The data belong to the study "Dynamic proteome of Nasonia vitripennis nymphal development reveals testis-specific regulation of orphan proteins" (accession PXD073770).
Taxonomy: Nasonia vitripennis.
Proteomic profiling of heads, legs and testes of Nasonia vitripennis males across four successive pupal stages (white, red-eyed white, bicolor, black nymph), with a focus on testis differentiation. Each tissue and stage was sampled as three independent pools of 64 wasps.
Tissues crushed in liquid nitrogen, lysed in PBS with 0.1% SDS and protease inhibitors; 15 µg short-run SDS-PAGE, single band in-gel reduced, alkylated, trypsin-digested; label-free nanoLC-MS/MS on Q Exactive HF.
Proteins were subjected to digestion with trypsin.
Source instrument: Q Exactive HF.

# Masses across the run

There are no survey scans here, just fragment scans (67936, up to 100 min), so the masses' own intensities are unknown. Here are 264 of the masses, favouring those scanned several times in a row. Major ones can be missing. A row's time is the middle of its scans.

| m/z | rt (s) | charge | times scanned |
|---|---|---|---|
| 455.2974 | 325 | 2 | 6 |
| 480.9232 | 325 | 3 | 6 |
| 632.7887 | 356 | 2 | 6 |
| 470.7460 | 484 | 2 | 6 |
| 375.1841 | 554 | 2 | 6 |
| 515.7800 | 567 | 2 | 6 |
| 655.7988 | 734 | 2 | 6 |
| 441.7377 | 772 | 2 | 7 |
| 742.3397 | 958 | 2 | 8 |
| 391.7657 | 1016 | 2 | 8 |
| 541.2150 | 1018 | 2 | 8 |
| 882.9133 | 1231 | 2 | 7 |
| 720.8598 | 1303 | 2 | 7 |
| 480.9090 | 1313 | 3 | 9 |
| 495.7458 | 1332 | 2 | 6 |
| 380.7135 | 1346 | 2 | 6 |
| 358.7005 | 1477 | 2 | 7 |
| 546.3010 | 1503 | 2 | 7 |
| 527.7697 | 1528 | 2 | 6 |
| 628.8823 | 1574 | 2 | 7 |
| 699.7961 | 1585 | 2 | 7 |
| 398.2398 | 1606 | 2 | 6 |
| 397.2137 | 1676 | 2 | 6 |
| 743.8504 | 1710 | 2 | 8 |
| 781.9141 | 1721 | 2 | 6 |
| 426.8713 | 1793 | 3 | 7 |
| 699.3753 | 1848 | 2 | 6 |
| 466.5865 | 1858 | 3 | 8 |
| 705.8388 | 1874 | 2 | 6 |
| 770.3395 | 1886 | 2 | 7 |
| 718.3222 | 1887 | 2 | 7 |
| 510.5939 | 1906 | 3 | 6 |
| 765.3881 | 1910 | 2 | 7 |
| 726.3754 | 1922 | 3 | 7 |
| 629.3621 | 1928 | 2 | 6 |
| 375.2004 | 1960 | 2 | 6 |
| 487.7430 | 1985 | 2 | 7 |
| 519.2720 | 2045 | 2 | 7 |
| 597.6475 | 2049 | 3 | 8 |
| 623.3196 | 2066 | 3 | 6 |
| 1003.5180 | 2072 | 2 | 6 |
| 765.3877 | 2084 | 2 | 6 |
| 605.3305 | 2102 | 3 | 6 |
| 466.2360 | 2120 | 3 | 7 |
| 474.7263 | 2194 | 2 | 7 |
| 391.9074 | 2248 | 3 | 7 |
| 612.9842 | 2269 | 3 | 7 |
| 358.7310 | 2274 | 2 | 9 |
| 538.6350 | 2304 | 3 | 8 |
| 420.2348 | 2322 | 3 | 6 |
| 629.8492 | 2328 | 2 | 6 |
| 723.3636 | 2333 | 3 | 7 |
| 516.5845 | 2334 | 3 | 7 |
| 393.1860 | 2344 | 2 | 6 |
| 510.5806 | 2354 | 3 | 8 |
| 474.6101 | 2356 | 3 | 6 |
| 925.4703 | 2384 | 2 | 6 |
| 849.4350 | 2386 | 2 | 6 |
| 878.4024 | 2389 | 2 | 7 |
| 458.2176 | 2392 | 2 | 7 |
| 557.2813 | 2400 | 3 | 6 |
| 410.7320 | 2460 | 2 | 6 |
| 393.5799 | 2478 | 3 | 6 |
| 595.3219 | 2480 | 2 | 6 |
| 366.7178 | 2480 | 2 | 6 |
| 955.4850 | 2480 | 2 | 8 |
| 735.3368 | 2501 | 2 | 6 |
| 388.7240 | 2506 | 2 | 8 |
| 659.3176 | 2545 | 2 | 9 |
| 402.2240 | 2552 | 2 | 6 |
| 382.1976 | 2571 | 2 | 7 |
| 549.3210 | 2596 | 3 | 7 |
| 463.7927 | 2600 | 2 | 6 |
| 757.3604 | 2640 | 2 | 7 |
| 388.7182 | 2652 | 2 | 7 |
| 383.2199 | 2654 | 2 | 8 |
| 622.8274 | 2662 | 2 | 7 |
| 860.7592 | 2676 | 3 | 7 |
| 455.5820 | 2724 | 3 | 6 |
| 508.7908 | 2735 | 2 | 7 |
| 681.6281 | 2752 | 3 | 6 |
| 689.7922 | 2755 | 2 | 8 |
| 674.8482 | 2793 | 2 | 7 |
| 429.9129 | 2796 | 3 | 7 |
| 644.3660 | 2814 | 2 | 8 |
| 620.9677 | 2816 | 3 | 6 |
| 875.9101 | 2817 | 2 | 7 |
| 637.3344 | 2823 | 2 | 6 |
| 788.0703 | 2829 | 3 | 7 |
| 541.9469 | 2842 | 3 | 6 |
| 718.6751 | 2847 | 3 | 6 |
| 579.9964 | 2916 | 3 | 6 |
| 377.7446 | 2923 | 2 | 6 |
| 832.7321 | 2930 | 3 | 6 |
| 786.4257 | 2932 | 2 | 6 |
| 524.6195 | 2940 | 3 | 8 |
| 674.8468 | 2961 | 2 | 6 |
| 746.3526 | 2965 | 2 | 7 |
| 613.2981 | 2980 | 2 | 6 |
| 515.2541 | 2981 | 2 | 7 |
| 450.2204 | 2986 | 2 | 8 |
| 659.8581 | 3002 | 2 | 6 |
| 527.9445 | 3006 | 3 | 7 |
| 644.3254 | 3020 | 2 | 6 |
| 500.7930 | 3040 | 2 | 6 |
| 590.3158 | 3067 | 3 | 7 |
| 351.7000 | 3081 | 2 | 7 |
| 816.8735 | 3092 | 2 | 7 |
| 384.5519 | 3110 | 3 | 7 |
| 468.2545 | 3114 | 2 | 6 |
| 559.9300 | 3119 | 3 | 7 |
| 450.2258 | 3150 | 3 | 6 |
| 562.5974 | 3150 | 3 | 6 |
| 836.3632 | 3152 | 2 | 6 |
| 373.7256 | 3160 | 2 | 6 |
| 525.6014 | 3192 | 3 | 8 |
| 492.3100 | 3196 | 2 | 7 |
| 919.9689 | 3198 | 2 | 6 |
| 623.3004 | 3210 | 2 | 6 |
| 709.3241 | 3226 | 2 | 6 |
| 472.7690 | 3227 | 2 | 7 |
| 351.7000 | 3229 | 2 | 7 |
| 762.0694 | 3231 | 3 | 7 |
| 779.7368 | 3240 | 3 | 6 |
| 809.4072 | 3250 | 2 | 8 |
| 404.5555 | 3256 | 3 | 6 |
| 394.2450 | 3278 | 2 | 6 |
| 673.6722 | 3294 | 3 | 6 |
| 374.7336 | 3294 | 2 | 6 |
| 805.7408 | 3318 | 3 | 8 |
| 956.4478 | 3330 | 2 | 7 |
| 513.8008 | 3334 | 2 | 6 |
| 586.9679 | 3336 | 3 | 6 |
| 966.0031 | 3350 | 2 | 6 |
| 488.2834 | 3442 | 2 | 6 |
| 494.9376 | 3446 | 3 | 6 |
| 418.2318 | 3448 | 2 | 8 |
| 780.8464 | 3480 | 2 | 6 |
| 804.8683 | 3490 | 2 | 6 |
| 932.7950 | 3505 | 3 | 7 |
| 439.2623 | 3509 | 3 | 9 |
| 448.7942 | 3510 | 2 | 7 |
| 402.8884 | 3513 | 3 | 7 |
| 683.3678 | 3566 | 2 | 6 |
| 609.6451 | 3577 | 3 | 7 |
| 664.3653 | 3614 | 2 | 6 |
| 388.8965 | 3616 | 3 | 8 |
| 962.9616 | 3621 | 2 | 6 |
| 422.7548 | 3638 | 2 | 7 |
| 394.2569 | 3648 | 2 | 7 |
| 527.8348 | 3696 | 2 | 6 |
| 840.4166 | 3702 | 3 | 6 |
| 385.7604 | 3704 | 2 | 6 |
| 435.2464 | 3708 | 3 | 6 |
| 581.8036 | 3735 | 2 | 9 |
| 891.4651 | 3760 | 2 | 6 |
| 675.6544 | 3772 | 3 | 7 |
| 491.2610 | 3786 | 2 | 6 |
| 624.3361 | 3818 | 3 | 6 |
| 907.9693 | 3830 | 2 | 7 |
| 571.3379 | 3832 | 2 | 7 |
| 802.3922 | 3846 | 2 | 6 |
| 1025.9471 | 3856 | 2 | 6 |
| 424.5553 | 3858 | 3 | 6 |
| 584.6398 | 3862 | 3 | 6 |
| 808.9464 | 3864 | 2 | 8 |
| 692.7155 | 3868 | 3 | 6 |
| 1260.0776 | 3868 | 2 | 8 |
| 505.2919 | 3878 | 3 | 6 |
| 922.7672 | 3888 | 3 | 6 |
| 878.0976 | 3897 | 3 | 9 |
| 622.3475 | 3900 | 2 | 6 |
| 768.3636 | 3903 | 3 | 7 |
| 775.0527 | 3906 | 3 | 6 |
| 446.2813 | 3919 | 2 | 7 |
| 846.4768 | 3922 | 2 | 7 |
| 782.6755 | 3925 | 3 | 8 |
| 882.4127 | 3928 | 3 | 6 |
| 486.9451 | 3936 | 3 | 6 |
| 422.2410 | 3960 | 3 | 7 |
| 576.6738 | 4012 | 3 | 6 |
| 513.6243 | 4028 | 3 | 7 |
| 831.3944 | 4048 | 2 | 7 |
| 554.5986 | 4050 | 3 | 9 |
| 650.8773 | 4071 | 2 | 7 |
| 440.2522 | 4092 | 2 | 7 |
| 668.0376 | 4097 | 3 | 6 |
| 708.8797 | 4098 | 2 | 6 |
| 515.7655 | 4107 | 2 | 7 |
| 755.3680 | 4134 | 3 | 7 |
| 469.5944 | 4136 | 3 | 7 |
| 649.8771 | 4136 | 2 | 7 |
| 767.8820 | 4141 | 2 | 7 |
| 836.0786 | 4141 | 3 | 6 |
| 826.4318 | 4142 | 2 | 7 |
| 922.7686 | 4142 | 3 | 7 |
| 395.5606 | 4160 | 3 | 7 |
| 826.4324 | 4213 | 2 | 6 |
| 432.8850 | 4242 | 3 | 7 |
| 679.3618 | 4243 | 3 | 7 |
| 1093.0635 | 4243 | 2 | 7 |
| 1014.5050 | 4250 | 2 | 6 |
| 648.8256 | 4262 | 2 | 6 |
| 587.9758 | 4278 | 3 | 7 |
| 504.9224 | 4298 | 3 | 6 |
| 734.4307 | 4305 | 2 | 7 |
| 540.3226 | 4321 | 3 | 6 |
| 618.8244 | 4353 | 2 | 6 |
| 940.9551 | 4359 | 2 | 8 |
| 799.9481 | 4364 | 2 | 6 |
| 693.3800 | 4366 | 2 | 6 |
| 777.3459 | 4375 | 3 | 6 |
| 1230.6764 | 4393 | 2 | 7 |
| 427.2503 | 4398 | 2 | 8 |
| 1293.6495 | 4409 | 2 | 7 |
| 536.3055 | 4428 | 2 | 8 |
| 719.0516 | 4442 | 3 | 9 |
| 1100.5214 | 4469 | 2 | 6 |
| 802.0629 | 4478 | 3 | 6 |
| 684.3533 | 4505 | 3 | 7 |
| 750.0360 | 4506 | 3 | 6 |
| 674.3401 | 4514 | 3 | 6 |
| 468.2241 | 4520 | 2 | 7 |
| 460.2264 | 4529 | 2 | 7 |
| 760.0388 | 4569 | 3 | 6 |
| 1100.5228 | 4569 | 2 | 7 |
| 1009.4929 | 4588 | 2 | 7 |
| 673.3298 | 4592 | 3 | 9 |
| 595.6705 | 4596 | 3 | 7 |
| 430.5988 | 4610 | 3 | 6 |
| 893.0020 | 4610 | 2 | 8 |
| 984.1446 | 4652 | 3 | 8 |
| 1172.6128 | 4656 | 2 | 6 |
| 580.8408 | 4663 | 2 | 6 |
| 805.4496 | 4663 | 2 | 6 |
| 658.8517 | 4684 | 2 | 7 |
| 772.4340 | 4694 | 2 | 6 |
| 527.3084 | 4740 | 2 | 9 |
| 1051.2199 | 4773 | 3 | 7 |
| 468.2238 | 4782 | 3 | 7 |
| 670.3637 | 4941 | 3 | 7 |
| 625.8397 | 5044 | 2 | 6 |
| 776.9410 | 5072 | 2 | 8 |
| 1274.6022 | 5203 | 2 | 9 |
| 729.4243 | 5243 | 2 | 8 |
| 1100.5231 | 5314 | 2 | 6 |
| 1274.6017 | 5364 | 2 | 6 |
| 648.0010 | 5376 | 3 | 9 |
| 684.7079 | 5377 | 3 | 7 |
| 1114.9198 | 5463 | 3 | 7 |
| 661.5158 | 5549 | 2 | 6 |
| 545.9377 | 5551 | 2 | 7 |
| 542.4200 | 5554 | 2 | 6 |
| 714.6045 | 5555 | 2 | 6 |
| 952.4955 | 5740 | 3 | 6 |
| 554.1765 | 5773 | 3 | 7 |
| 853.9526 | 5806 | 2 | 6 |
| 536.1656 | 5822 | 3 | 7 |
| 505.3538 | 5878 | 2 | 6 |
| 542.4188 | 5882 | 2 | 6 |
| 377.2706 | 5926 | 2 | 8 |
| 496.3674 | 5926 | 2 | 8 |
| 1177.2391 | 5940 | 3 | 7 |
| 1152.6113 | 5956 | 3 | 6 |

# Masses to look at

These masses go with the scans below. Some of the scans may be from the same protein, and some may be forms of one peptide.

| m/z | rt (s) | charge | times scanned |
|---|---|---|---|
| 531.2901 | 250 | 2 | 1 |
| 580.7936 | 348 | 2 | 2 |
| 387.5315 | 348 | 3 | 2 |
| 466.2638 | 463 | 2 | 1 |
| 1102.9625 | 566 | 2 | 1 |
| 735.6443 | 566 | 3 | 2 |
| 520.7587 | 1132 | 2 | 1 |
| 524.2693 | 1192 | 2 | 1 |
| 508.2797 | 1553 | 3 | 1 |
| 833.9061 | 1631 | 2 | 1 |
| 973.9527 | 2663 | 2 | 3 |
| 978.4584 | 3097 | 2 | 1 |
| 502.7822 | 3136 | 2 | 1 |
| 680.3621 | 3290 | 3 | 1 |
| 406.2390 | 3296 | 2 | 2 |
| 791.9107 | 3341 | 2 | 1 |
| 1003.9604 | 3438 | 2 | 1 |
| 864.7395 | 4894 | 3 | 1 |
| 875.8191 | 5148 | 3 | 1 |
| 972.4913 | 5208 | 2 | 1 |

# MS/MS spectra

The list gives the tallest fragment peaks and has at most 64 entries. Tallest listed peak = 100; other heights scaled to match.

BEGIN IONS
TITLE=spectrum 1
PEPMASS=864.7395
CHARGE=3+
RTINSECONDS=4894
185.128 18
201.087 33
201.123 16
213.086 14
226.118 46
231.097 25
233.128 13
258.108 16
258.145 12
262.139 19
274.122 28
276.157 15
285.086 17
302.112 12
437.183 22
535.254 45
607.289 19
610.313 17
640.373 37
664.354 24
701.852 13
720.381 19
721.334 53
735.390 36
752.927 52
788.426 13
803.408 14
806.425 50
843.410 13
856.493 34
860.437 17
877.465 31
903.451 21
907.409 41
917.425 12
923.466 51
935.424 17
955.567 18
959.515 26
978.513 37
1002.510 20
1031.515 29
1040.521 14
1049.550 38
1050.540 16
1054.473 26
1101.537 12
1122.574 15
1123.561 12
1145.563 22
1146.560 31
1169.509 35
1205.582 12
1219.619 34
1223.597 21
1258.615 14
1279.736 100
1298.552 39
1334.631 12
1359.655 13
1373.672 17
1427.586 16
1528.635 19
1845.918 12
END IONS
Peak assignments:
788.43,y6
903.45,y7 +D
1002.51,y8 +V
1359.66,y11 +DEL
1845.92,y15
923.47,y15^2
1031.52,y17^2 +SE
302.11,b2 +WD
1101.54,y19-18^2
274.12,a2
Likeliest peptide: WDASASEPEFLDELVDEQKEVR
Conf.: 0.90

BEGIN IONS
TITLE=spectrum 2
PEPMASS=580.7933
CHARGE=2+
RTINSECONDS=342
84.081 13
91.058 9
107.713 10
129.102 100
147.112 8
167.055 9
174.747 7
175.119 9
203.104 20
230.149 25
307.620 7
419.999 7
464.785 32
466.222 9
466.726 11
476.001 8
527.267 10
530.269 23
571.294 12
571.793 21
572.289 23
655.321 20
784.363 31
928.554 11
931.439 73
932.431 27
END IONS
Peak assignments:
175.12,y1 +R
527.27,y4 +HSQ
655.32,y5 +Q
784.36,y6 +E
931.44,y7 +F
466.22,y7^2
530.27,y8^2 +K
230.15,b2 +TK
571.79,precursor-18^2
572.29,precursor-17^2
84.08,imm(K-17)
Likeliest peptide: TKFEQHSQR
Conf.: 0.99

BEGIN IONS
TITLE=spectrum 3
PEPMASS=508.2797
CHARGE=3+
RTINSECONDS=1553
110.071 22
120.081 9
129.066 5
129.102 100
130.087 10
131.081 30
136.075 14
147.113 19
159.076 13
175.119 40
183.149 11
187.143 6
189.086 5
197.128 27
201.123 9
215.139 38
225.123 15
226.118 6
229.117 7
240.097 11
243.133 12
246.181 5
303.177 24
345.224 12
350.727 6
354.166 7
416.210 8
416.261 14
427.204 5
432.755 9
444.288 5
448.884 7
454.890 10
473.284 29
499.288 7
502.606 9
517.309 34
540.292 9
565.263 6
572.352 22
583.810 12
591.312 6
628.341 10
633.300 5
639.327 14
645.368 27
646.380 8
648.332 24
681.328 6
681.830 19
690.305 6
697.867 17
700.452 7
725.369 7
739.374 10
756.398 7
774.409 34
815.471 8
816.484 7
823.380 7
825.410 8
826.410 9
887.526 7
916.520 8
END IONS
Peak assignments:
175.12,y1 +R
345.22,y3 +GI
473.28,y4 +Q
572.35,y5 +V
700.45,y6 +K
350.73,y6^2
815.47,y7 +D
916.52,y8 +T
540.29,y9^2 +Y
583.81,y10^2 +S
648.33,y11^2 +E
697.87,y12^2 +V
823.38,b7
639.33,y11-18^2
502.61,precursor-17^3
136.08,imm(Y)
Likeliest peptide: KVESYTDKVQGIR
Conf.: 0.99
Likely co-fragmented peptide: ELEQTIQR, charge 2, m/z 508.77; its peaks: b2 243.13, y2 303.18, y3 416.26, y4 517.31, y5 645.37, y6 774.41

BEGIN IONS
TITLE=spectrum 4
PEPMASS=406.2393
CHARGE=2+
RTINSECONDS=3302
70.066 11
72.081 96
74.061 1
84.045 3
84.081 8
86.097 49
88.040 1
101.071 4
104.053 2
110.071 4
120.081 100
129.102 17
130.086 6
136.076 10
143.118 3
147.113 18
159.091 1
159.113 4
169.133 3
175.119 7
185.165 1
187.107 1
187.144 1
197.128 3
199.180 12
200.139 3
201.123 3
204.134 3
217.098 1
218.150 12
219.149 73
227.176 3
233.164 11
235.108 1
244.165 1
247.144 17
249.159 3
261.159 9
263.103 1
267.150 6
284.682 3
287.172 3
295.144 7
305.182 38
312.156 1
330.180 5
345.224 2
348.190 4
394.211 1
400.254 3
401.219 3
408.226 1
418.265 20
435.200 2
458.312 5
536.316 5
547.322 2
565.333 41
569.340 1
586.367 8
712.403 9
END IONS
Peak assignments:
147.11,y1 +K
218.15,y2 +A
305.18,y3 +S
418.27,y4 +I
565.33,y5 +F
712.40,y6 +F
247.14,b2 +VF
394.21,b3 +F
129.10,y1-18
130.09,y1-17
200.14,y2-18
201.12,y2-17
287.17,y3-18
400.25,y4-18
547.32,y5-18
348.19,y6-17^2
219.15,a2
233.16,internal FI-28
261.16,internal FI
267.15,internal FF-28
295.14,internal FF
408.23,internal FFI
72.08,imm(V)
84.08,imm(K-17)
86.10,imm(L/I)
120.08,imm(F)
Likeliest peptide: VFFISAK
Conf.: 0.99

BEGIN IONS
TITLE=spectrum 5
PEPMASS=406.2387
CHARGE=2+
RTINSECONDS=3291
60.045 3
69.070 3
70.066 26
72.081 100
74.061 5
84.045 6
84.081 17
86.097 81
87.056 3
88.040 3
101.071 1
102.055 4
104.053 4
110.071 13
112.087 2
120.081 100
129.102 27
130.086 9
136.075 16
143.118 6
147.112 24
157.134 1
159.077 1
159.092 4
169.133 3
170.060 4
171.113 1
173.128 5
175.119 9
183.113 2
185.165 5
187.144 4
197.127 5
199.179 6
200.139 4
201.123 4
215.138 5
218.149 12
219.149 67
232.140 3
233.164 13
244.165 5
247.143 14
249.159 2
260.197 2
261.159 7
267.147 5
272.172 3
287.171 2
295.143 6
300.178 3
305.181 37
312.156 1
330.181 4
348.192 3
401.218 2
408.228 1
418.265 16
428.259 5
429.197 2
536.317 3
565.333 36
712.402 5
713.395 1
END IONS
The same precursor as scan 4 and at about the same time. Shared peaks include scan 4's b2, y1, y2, y3, y4, y5 and y6.
Peak assignments:
147.11,y1 +K
218.15,y2 +A
305.18,y3 +S
418.27,y4 +I
565.33,y5 +F
712.40,y6 +F
247.14,b2 +VF
129.10,y1-18
130.09,y1-17
200.14,y2-18
201.12,y2-17
287.17,y3-18
348.19,y6-17^2
219.15,a2
159.08,internal SA
233.16,internal FI-28
261.16,internal FI
267.15,internal FF-28
295.14,internal FF
408.23,internal FFI
60.05,imm(S)
72.08,imm(V)
84.08,imm(K-17)
86.10,imm(L/I)
120.08,imm(F)
Likeliest peptide: VFFISAK
Conf.: 0.99

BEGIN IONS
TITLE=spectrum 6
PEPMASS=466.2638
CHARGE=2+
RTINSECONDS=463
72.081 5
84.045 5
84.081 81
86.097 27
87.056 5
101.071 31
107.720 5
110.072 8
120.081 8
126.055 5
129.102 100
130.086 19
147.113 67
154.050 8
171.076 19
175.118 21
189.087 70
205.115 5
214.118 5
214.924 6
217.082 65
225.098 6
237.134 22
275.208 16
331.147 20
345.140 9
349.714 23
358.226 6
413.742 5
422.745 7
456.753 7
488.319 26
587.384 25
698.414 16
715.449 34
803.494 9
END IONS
Peak assignments:
147.11,y1 +K
275.21,y2 +K
488.32,y4 +NV
587.38,y5 +V
715.45,y6 +Q
358.23,y6^2
422.75,y7^2 +E
217.08,b2 +SE
345.14,b3 +Q
129.10,y1-18
130.09,y1-17
698.41,y6-17
349.71,y6-17^2
413.74,y7-18^2
189.09,a2
214.12,internal VN
72.08,imm(V)
84.05,imm(E-18)
84.08,imm(K-17)
87.06,imm(N)
101.07,imm(Q)
Likeliest peptide: SEQVNVKK
Conf.: 0.99

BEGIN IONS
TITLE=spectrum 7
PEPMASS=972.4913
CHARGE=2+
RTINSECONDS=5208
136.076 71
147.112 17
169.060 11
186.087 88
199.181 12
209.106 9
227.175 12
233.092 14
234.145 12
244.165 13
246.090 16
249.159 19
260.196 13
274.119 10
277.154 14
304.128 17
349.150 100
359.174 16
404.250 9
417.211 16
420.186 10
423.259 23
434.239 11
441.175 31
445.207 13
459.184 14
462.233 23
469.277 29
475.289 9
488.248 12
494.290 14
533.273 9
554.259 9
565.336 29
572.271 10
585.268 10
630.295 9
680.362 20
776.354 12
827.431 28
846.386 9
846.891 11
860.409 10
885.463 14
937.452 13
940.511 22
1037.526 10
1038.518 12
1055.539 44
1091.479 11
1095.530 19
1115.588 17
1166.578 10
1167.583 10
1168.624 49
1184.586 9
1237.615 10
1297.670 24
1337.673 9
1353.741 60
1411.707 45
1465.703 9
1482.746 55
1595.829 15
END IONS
Peak assignments:
147.11,y1 +K
260.20,y2 +L
423.26,y3 +Y
565.34,y5 +AA
680.36,y6 +D
827.43,y7 +F
940.51,y8 +L
1055.54,y9 +D
1168.62,y10 +L
1297.67,y11 +E
1411.71,y12 +N
1482.75,y13 +A
1595.83,y14 +L
186.09,b2 +AN
349.15,b3 +Y
462.23,b4 +L
533.27,b5 +A
776.35,b7 +NE
1037.53,y9-18
1038.52,y9-17
169.06,b2-17
445.21,b4-17
434.24,a4
249.16,internal YL-28
277.15,internal YL
136.08,imm(Y)
Likeliest peptide: ANYLANELDLFDAAYLK
Conf.: 0.99
Likely co-fragmented peptide: NMITGTSQADC[Carbamidomethyl]AVLIVAAGTGEFEAGISK, charge 3, m/z 971.14; its peaks: y2 234.15, b2 246.09, b3 359.17, y4 404.25, y5 475.29, y11 1095.53

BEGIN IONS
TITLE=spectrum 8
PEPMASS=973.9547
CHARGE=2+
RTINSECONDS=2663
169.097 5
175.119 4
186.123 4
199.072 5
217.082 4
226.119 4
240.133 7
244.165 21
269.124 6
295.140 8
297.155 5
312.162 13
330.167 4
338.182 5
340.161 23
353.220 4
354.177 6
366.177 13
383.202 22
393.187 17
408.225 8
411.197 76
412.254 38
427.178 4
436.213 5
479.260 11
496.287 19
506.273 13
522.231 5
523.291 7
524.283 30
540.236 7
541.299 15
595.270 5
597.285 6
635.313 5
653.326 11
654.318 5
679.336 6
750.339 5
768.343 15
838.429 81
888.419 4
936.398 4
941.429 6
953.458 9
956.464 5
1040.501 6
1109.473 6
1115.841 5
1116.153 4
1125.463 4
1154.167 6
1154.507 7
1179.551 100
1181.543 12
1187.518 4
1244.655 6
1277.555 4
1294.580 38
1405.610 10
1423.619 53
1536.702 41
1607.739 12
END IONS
Peak assignments:
244.17,y2 +PK
412.25,y4 +PA
541.30,y5 +E
838.43,y8 +PAE
953.46,y9 +D
1179.55,y11 +PE
1294.58,y12 +D
1423.62,y13 +E
1536.70,y14 +I
1607.74,y15 +A
888.42,y17^2 +PA
269.12,b4
340.16,b5 +A
411.20,b6 +A
524.28,b7 +I
653.33,b8 +E
1109.47,b12
1277.56,b14 +PA
523.29,y5-18
1405.61,y13-18
393.19,b6-18
506.27,b7-18
635.31,b8-18
750.34,b9-18
383.20,a6
496.29,a7
169.10,internal PA
226.12,internal GPA
240.13,internal PAA
297.16,internal GPAA
353.22,internal PAAI
427.18,internal PAEE
595.27,internal PAEEPA
597.29,internal PAAIED
Likeliest peptide: GGGPAAIEDPEDPAEEPAPK
Conf.: 0.99

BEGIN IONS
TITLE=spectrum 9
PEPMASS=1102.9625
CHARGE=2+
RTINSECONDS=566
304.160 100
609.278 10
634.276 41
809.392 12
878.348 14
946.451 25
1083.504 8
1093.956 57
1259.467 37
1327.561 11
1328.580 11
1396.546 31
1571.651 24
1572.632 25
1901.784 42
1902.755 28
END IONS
Peak assignments:
304.16,y2 +ER
634.28,y6
878.35,y8 +ED
1259.47,y11 +HED
1396.55,y12 +H
609.28,b7
809.39,b9 +SL
946.45,b10 +H
1083.50,b11 +H
1327.56,b13 +ED
1571.65,b15 +ED
1901.78,b19
1093.96,precursor-18^2
Likeliest peptide: GSAAGQHSLHHEDEDSGADER
Conf.: 0.90

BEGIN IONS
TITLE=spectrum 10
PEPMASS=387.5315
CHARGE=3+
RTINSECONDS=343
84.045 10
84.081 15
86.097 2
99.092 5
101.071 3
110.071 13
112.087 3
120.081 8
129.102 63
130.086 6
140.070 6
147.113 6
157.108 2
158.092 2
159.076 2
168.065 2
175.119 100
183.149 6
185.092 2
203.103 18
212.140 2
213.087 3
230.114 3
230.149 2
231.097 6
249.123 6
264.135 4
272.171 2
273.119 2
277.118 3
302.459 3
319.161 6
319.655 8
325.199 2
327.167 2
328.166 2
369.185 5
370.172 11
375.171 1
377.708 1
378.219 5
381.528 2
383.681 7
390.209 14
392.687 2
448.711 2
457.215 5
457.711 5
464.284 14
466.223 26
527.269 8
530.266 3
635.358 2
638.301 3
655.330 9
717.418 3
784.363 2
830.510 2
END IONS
Same neutral mass as scan 2, at another charge and at about the same time. The peaks in common include that scan's b2, y1, y4, y5, y6, y7^2 and y8^2.
Peak assignments:
175.12,y1 +R
390.21,y3 +SQ
527.27,y4 +H
264.14,y4^2
655.33,y5 +Q
328.17,y5^2
784.36,y6 +E
392.69,y6^2
466.22,y7^2 +F
530.27,y8^2 +K
230.15,b2 +TK
157.11,y1-18
158.09,y1-17
638.30,y5-17
319.16,y5-18^2
319.66,y5-17^2
383.68,y6-18^2
457.22,y7-18^2
457.71,y7-17^2
212.14,b2-18
381.53,precursor-18^3
249.12,internal FE-28
277.12,internal FE
84.05,imm(E-18)
84.08,imm(K-17)
101.07,imm(Q)
110.07,imm(H)
112.09,imm(R-17)
120.08,imm(F)
Likeliest peptide: TKFEQHSQR
Conf.: 0.99

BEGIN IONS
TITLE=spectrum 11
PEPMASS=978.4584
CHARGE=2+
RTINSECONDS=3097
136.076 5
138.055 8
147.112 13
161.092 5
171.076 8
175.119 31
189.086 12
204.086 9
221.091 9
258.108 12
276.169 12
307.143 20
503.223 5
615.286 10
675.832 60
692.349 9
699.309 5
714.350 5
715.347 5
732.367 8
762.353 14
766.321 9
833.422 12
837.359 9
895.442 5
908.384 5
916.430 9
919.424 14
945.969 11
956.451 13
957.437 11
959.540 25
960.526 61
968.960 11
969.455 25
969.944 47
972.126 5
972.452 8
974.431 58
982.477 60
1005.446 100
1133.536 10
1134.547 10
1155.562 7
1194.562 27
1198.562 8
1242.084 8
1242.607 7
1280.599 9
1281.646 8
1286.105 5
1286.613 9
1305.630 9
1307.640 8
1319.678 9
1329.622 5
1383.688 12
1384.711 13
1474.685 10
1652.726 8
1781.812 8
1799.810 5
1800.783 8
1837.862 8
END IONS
Peak assignments:
175.12,y1 +R
276.17,y2 +T
895.44,y7
982.48,y8 +S
1194.56,y10 +PD
675.83,y11^2 +R
221.09,b2 +GY
762.35,b7
974.43,b9 +PD
1781.81,b16
969.46,precursor-18^2
969.94,precursor-17^2
136.08,imm(Y)
Likeliest peptide: GYVNGDRPDSFNMNLTR
Conf.: 0.90

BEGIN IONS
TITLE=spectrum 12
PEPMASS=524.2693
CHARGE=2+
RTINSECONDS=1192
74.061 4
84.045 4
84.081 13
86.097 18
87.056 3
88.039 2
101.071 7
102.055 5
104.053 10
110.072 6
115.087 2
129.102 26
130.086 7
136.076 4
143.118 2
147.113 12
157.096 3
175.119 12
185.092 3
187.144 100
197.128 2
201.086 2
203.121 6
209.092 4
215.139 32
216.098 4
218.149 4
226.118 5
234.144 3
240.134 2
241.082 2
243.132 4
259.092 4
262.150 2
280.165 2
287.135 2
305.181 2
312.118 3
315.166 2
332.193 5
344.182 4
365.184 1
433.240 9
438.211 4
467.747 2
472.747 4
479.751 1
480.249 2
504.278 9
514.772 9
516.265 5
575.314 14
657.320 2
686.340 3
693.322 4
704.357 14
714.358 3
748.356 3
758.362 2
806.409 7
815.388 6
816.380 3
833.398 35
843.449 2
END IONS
Peak assignments:
147.11,y1 +K
218.15,y2 +A
332.19,y3 +N
433.24,y4 +T
504.28,y5 +A
575.31,y6 +A
704.36,y7 +E
833.40,y8 +E
215.14,b2 +TL
344.18,b3 +E
129.10,y1-18
130.09,y1-17
315.17,y3-17
686.34,y7-18
815.39,y8-18
816.38,y8-17
197.13,b2-18
74.06,a1
187.14,a2
201.09,internal EA
216.10,internal TN
241.08,internal EE-18
243.13,internal LE
259.09,internal EE
287.14,internal ATN
84.05,imm(E-18)
84.08,imm(K-17)
86.10,imm(L/I)
87.06,imm(N)
102.06,imm(E)
Likeliest peptide: TLEEAATNAK
Conf.: 0.99

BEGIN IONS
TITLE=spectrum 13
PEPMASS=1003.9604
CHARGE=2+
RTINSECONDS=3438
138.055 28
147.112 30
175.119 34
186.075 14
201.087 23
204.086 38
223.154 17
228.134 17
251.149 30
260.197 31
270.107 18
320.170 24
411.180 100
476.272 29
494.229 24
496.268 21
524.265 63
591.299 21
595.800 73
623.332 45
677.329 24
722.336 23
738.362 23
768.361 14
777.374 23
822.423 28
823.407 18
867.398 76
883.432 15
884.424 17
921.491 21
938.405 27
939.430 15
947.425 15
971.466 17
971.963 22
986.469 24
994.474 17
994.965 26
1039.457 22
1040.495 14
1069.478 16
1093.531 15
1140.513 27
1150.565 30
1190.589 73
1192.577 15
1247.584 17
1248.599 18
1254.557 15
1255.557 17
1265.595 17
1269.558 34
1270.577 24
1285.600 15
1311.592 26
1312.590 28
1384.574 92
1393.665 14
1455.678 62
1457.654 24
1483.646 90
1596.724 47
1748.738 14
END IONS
Peak assignments:
147.11,y1 +K
260.20,y2 +L
476.27,y4 +SE
591.30,y5 +D
722.34,y6 +M
938.41,y8 +SE
1039.46,y9 +T
1140.51,y10 +T
1269.56,y11 +E
1384.57,y12 +D
1483.65,y13 +V
1596.72,y14 +L
947.43,y16^2 +C[Carbamidomethyl]H
411.18,b3 +LC[Carbamidomethyl]H
524.27,b4 +L
623.33,b5 +V
738.36,b6 +D
867.40,b7 +E
496.27,a4
994.97,precursor-18^2
223.15,internal HL-28
251.15,internal HL
Likeliest peptide: LC[Carbamidomethyl]HLVDETTSEMDSELK
Conf.: 0.99

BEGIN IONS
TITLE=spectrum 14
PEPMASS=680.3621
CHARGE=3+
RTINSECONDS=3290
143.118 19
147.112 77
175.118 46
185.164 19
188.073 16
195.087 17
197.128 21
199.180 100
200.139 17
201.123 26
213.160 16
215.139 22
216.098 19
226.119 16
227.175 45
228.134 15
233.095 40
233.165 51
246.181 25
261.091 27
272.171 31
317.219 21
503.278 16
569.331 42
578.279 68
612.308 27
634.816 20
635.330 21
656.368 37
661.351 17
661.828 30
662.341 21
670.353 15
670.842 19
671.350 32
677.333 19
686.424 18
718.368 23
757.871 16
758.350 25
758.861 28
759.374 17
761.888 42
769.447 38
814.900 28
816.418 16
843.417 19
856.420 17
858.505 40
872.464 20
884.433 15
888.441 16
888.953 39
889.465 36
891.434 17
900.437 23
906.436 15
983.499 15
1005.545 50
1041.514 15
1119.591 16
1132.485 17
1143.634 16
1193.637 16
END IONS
Peak assignments:
147.11,y1 +K
246.18,y2 +V
569.33,y5 +PPE
656.37,y6 +S
769.45,y7 +I
888.95,y16^2
1041.51,b9
578.28,b10^2 +N
634.82,b11^2 +I
233.17,a2
Likeliest peptide: FIGSLRDDHNIISPPEVK selected as M+2
Conf.: 0.90

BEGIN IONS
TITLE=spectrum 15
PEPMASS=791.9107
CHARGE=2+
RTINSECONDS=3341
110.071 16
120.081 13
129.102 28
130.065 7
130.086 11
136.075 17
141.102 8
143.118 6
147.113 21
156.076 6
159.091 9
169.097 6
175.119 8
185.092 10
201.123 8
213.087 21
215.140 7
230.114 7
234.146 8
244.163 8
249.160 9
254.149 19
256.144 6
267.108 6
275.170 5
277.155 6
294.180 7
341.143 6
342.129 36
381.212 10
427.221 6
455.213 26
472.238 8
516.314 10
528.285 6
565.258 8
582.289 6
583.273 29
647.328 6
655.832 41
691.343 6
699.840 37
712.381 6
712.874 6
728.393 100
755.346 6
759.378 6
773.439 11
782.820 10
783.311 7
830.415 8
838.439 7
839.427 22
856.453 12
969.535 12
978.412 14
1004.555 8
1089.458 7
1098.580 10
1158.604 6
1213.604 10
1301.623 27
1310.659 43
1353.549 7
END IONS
Peak assignments:
147.11,y1 +K
275.17,y2 +Q
516.31,y4 +QL
728.39,y6 +PD
856.45,y7 +Q
969.54,y8 +L
1098.58,y9 +E
1213.60,y10 +D
1310.66,y11 +P
655.83,y11^2
712.38,y12^2 +I
129.10,y1-18
130.09,y1-17
838.44,y7-18
839.43,y7-17
254.15,b3-18
244.16,a3
341.14,internal QPD
342.13,internal PDE
455.21,internal IPDE
582.29,internal PDQLQ
583.27,internal PDELQ
Likeliest peptide: ASIPDELQPDQLQK selected as M+1
Conf.: 0.99

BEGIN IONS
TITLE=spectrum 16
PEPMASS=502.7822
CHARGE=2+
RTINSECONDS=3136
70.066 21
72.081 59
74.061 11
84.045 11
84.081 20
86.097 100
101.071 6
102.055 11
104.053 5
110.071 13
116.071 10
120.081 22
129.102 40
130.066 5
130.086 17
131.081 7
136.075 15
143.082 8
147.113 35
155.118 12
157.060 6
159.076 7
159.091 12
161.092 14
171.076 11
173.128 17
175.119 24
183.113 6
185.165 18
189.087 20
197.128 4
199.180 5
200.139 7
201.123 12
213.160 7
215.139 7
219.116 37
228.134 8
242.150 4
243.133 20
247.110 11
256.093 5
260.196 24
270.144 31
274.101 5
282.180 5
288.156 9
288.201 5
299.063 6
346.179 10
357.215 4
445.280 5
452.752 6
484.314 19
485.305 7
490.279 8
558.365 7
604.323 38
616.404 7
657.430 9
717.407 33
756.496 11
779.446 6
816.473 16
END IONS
Peak assignments:
175.12,y1 +R
288.20,y2 +L
490.28,y4 +AM
604.32,y5 +N
717.41,y6 +I
816.47,y7 +V
189.09,b2 +ST
288.16,b3 +V
171.08,b2-18
270.14,b3-18
161.09,a2
72.08,imm(V)
74.06,imm(T)
86.10,imm(L/I)
104.05,imm(M)
Likeliest peptide: STVINAMLR
Conf.: 0.99

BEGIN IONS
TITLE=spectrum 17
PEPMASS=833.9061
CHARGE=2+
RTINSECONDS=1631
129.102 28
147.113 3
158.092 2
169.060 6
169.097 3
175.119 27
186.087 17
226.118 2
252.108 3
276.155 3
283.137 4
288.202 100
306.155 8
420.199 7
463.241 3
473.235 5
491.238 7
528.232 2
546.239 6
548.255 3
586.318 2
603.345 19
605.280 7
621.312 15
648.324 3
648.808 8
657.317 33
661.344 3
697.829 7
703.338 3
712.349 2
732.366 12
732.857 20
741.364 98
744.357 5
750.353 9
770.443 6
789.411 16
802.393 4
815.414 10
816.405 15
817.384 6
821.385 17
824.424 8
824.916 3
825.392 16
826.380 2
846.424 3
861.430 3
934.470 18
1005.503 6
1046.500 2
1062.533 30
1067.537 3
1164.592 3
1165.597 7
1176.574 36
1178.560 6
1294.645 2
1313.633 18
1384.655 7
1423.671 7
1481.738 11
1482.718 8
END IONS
Peak assignments:
175.12,y1 +R
621.31,y5
750.35,y6 +E
821.39,y7 +A
934.47,y8 +L
1005.50,y9 +A
1062.53,y10 +G
1176.57,y11 +N
1313.63,y12 +H
657.32,y12^2
1384.66,y13 +A
1481.74,y14 +P
741.36,y14^2
186.09,b2 +GQ
283.14,b3 +P
491.24,b5 +AH
605.28,b6 +N
846.42,b9 +GAL
1046.50,b11 +AE
648.32,y12-18^2
648.81,y12-17^2
732.37,y14-18^2
732.86,y14-17^2
169.06,b2-17
158.09,a2
463.24,a5
825.39,precursor-17^2
169.10,internal PA
226.12,internal QP
252.11,internal HN
306.16,internal PAH
420.20,internal PAHN
548.26,internal PAHNGA
Likeliest peptide: GQPAHNGALAEGFQNR
Conf.: 0.99

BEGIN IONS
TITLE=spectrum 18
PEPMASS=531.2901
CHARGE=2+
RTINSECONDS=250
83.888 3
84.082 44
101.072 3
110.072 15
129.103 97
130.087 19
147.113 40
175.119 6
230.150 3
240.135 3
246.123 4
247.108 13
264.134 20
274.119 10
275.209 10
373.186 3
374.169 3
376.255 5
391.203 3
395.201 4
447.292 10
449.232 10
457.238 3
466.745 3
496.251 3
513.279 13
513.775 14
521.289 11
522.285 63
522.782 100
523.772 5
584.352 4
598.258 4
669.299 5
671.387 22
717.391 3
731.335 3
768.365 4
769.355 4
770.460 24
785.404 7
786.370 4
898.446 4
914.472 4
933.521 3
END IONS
Peak assignments:
147.11,y1 +K
275.21,y2 +K
376.26,y3 +T
447.29,y4 +A
584.35,y5 +H
671.39,y6 +S
770.46,y7 +V
933.52,y8 +Y
391.20,b3 +QYV
129.10,y1-18
130.09,y1-17
274.12,b2-18
373.19,b3-18
374.17,b3-17
598.26,b5-17
669.30,b6-17
769.36,b7-18
898.45,b8-17
449.23,b8-18^2
101.07,a1
264.13,a2
522.29,precursor-18^2
522.78,precursor-17^2
230.15,internal TK
84.08,imm(K-17)
110.07,imm(H)
Likeliest peptide: QYVSHATKK
Conf.: 0.99

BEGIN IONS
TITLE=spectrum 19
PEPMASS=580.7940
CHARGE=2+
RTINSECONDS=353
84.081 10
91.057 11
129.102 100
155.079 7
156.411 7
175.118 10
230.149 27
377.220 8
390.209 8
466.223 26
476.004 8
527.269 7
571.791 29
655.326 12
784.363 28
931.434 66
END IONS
The same neutral mass as scan 10, at another charge and at about the same time. Recurring here: scan 10's b2, y1, y3, y4, y5, y6 and y7^2.
Peak assignments:
175.12,y1 +R
390.21,y3 +SQ
527.27,y4 +H
655.33,y5 +Q
784.36,y6 +E
931.43,y7 +F
466.22,y7^2
230.15,b2 +TK
377.22,b3 +F
571.79,precursor-18^2
84.08,imm(K-17)
Likeliest peptide: TKFEQHSQR
Conf.: 0.99

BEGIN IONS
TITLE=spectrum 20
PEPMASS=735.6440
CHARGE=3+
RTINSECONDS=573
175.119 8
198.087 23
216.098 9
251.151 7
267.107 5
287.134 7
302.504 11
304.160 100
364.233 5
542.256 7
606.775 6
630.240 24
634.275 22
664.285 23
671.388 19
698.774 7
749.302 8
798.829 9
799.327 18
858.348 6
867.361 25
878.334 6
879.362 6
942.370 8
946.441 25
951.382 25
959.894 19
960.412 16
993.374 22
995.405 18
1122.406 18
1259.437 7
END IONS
The same neutral mass as scan 9, at another charge and at about the same time. The peaks in common include that scan's b10, y2, y6 and y8.
Peak assignments:
175.12,y1 +R
304.16,y2 +E
634.28,y6
749.30,y7 +D
878.33,y8 +E
993.37,y9 +D
1122.41,y10 +E
630.24,y11^2 +H
698.77,y12^2 +H
798.83,y14^2 +SL
867.36,y15^2 +H
959.89,y17^2 +GQ
995.41,y18^2 +A
216.10,b3 +GSA
287.13,b4 +A
946.44,b10
542.26,b11^2 +H
606.78,b12^2 +E
664.29,b13^2 +D
858.35,b17^2
951.38,b19^2 +AD
198.09,b3-18
942.37,b19-18^2
251.15,internal LH
267.11,internal HE
Likeliest peptide: GSAAGQHSLHHEDEDSGADER
Conf.: 0.99

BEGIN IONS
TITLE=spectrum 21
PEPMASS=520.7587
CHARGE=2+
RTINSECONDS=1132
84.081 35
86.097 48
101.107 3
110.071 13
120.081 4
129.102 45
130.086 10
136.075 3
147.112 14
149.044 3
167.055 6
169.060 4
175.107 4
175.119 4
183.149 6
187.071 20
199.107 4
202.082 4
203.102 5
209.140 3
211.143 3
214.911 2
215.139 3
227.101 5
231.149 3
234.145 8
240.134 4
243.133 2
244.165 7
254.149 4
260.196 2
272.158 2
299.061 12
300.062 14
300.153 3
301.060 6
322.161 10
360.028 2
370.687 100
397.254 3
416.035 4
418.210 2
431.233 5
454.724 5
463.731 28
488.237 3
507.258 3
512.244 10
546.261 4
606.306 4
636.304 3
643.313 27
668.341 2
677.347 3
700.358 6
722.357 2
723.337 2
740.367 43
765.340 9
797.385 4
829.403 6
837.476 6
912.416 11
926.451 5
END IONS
Peak assignments:
147.11,y1 +K
234.15,y2 +S
507.26,y4 +C[Carbamidomethyl]I
636.30,y5 +E
765.34,y6 +E
912.42,y7 +F
129.10,y1-18
130.09,y1-17
101.11,a1
512.24,precursor-17^2
84.08,imm(K-17)
86.10,imm(L/I)
120.08,imm(F)
Likeliest peptide: KFEEC[Carbamidomethyl]ISK
Conf.: 0.95
Likely co-fragmented peptide: EGIPPDQQR, charge 2, m/z 520.26; its peaks: y1 175.12, b2 187.07, b3 300.15, y3 431.23, y4 546.26, y5 643.31, y6 740.37

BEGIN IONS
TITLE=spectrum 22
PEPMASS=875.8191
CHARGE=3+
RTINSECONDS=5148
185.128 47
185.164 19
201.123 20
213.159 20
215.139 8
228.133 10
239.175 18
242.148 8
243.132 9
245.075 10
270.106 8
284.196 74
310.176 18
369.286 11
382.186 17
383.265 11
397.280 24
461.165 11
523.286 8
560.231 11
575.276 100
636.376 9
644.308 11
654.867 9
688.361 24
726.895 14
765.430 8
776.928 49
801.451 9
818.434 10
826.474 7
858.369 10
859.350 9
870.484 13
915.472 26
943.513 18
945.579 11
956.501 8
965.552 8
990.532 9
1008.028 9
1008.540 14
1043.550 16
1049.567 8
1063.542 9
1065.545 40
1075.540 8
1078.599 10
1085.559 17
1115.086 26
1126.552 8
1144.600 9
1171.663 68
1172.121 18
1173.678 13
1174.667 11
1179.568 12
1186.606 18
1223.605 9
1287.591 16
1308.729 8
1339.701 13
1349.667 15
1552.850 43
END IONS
Peak assignments:
310.18,y2 +YK
523.29,y4 +NV
636.38,y5 +L
945.58,y8 +PLV
1171.66,y10 +PE
1308.73,y11 +H
654.87,y11^2
1552.85,y13 +PF
776.93,y13^2
943.51,y16^2 +FSV
1008.03,y17^2 +E
1065.55,y18^2 +D
1115.09,y19^2 +V
185.13,b2 +LA
284.20,b3 +V
397.28,b4 +L
956.50,b9-18
369.29,a4
185.16,internal VL-28
213.16,internal VL
228.13,internal LN
245.08,internal DE
382.19,internal PFH
383.27,internal AVLV
Likeliest peptide: LAVLVDEFSVPFHPEPLVLNVYK
Conf.: 0.99

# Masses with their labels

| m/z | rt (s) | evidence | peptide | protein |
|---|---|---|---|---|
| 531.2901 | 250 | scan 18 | QYVSHATKK | Dynamin-type G domain-containing protein (A0A7M7QSP6) |
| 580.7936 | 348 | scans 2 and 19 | TKFEQHSQR | Dynamin-type G domain-containing protein (A0A7M7QSP6) |
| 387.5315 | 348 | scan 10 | TKFEQHSQR | Dynamin-type G domain-containing protein (A0A7M7QSP6) |
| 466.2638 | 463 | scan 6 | SEQVNVKK | Dynamin-type G domain-containing protein (A0A7M7QSP6) |
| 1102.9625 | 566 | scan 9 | GSAAGQHSLHHEDEDSGADER | FCH and double SH3 domains protein 2 (A0A7M7J2Z3) |
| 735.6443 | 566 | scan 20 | GSAAGQHSLHHEDEDSGADER | FCH and double SH3 domains protein 2 (A0A7M7J2Z3) |
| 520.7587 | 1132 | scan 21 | KFEEC[Carbamidomethyl]ISK | Dynamin-type G domain-containing protein (A0A7M7QSP6) |
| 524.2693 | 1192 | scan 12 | TLEEAATNAK | Dynamin-type G domain-containing protein (A0A7M7QSP6) |
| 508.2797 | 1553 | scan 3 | KVESYTDKVQGIR | Dynamin-type G domain-containing protein (A0A7M7QSP6) |
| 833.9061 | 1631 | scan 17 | GQPAHNGALAEGFQNR | Dynamin-type G domain-containing protein (A0A7M7QSP6) |
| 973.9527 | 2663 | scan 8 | GGGPAAIEDPEDPAEEPAPK | FCH and double SH3 domains protein 2 (A0A7M7J2Z3) |
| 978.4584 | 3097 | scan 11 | GYVNGDRPDSFNMNLTR | FCH and double SH3 domains protein 2 (A0A7M7J2Z3) |
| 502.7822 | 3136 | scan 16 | STVINAMLR | Dynamin-type G domain-containing protein (A0A7M7QSP6) |
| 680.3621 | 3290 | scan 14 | FIGSLRDDHNIISPPEVK selected as M+2 | Dynamin-type G domain-containing protein (A0A7M7QSP6) |
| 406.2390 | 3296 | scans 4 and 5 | VFFISAK | Dynamin-type G domain-containing protein (A0A7M7QSP6) |
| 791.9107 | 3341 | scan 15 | ASIPDELQPDQLQK selected as M+1 | FCH and double SH3 domains protein 2 (A0A7M7J2Z3) |
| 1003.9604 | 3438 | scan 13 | LC[Carbamidomethyl]HLVDETTSEMDSELK | Dynamin-type G domain-containing protein (A0A7M7QSP6) |
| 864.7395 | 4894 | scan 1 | WDASASEPEFLDELVDEQKEVR | Dynamin-type G domain-containing protein (A0A7M7QSP6) |
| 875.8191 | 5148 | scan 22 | LAVLVDEFSVPFHPEPLVLNVYK | Dynamin-type G domain-containing protein (A0A7M7QSP6) |
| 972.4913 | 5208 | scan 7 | ANYLANELDLFDAAYLK | Dynamin-type G domain-containing protein (A0A7M7QSP6) |

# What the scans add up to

- Scans 1, 2, 3, 4, 5, 6, 7, 10, 12, 13, 14, 16, 17, 18, 19, 21 and 22: 14 peptides of Dynamin-type G domain-containing protein (A0A7M7QSP6). These scans cover residues 57-87, 108-116, 257-278, 305-311, 323-338, 348-355, 360-368, 392-399, 445-467, 673-681, 708-724, 732-741 and 747-763 of its 766 residues.
- Scans 8, 9, 11, 15 and 20: 4 peptides of FCH and double SH3 domains protein 2 (A0A7M7J2Z3). These scans cover residues 472-492, 807-823, 1022-1041 and 1048-1061 of its 1070 residues.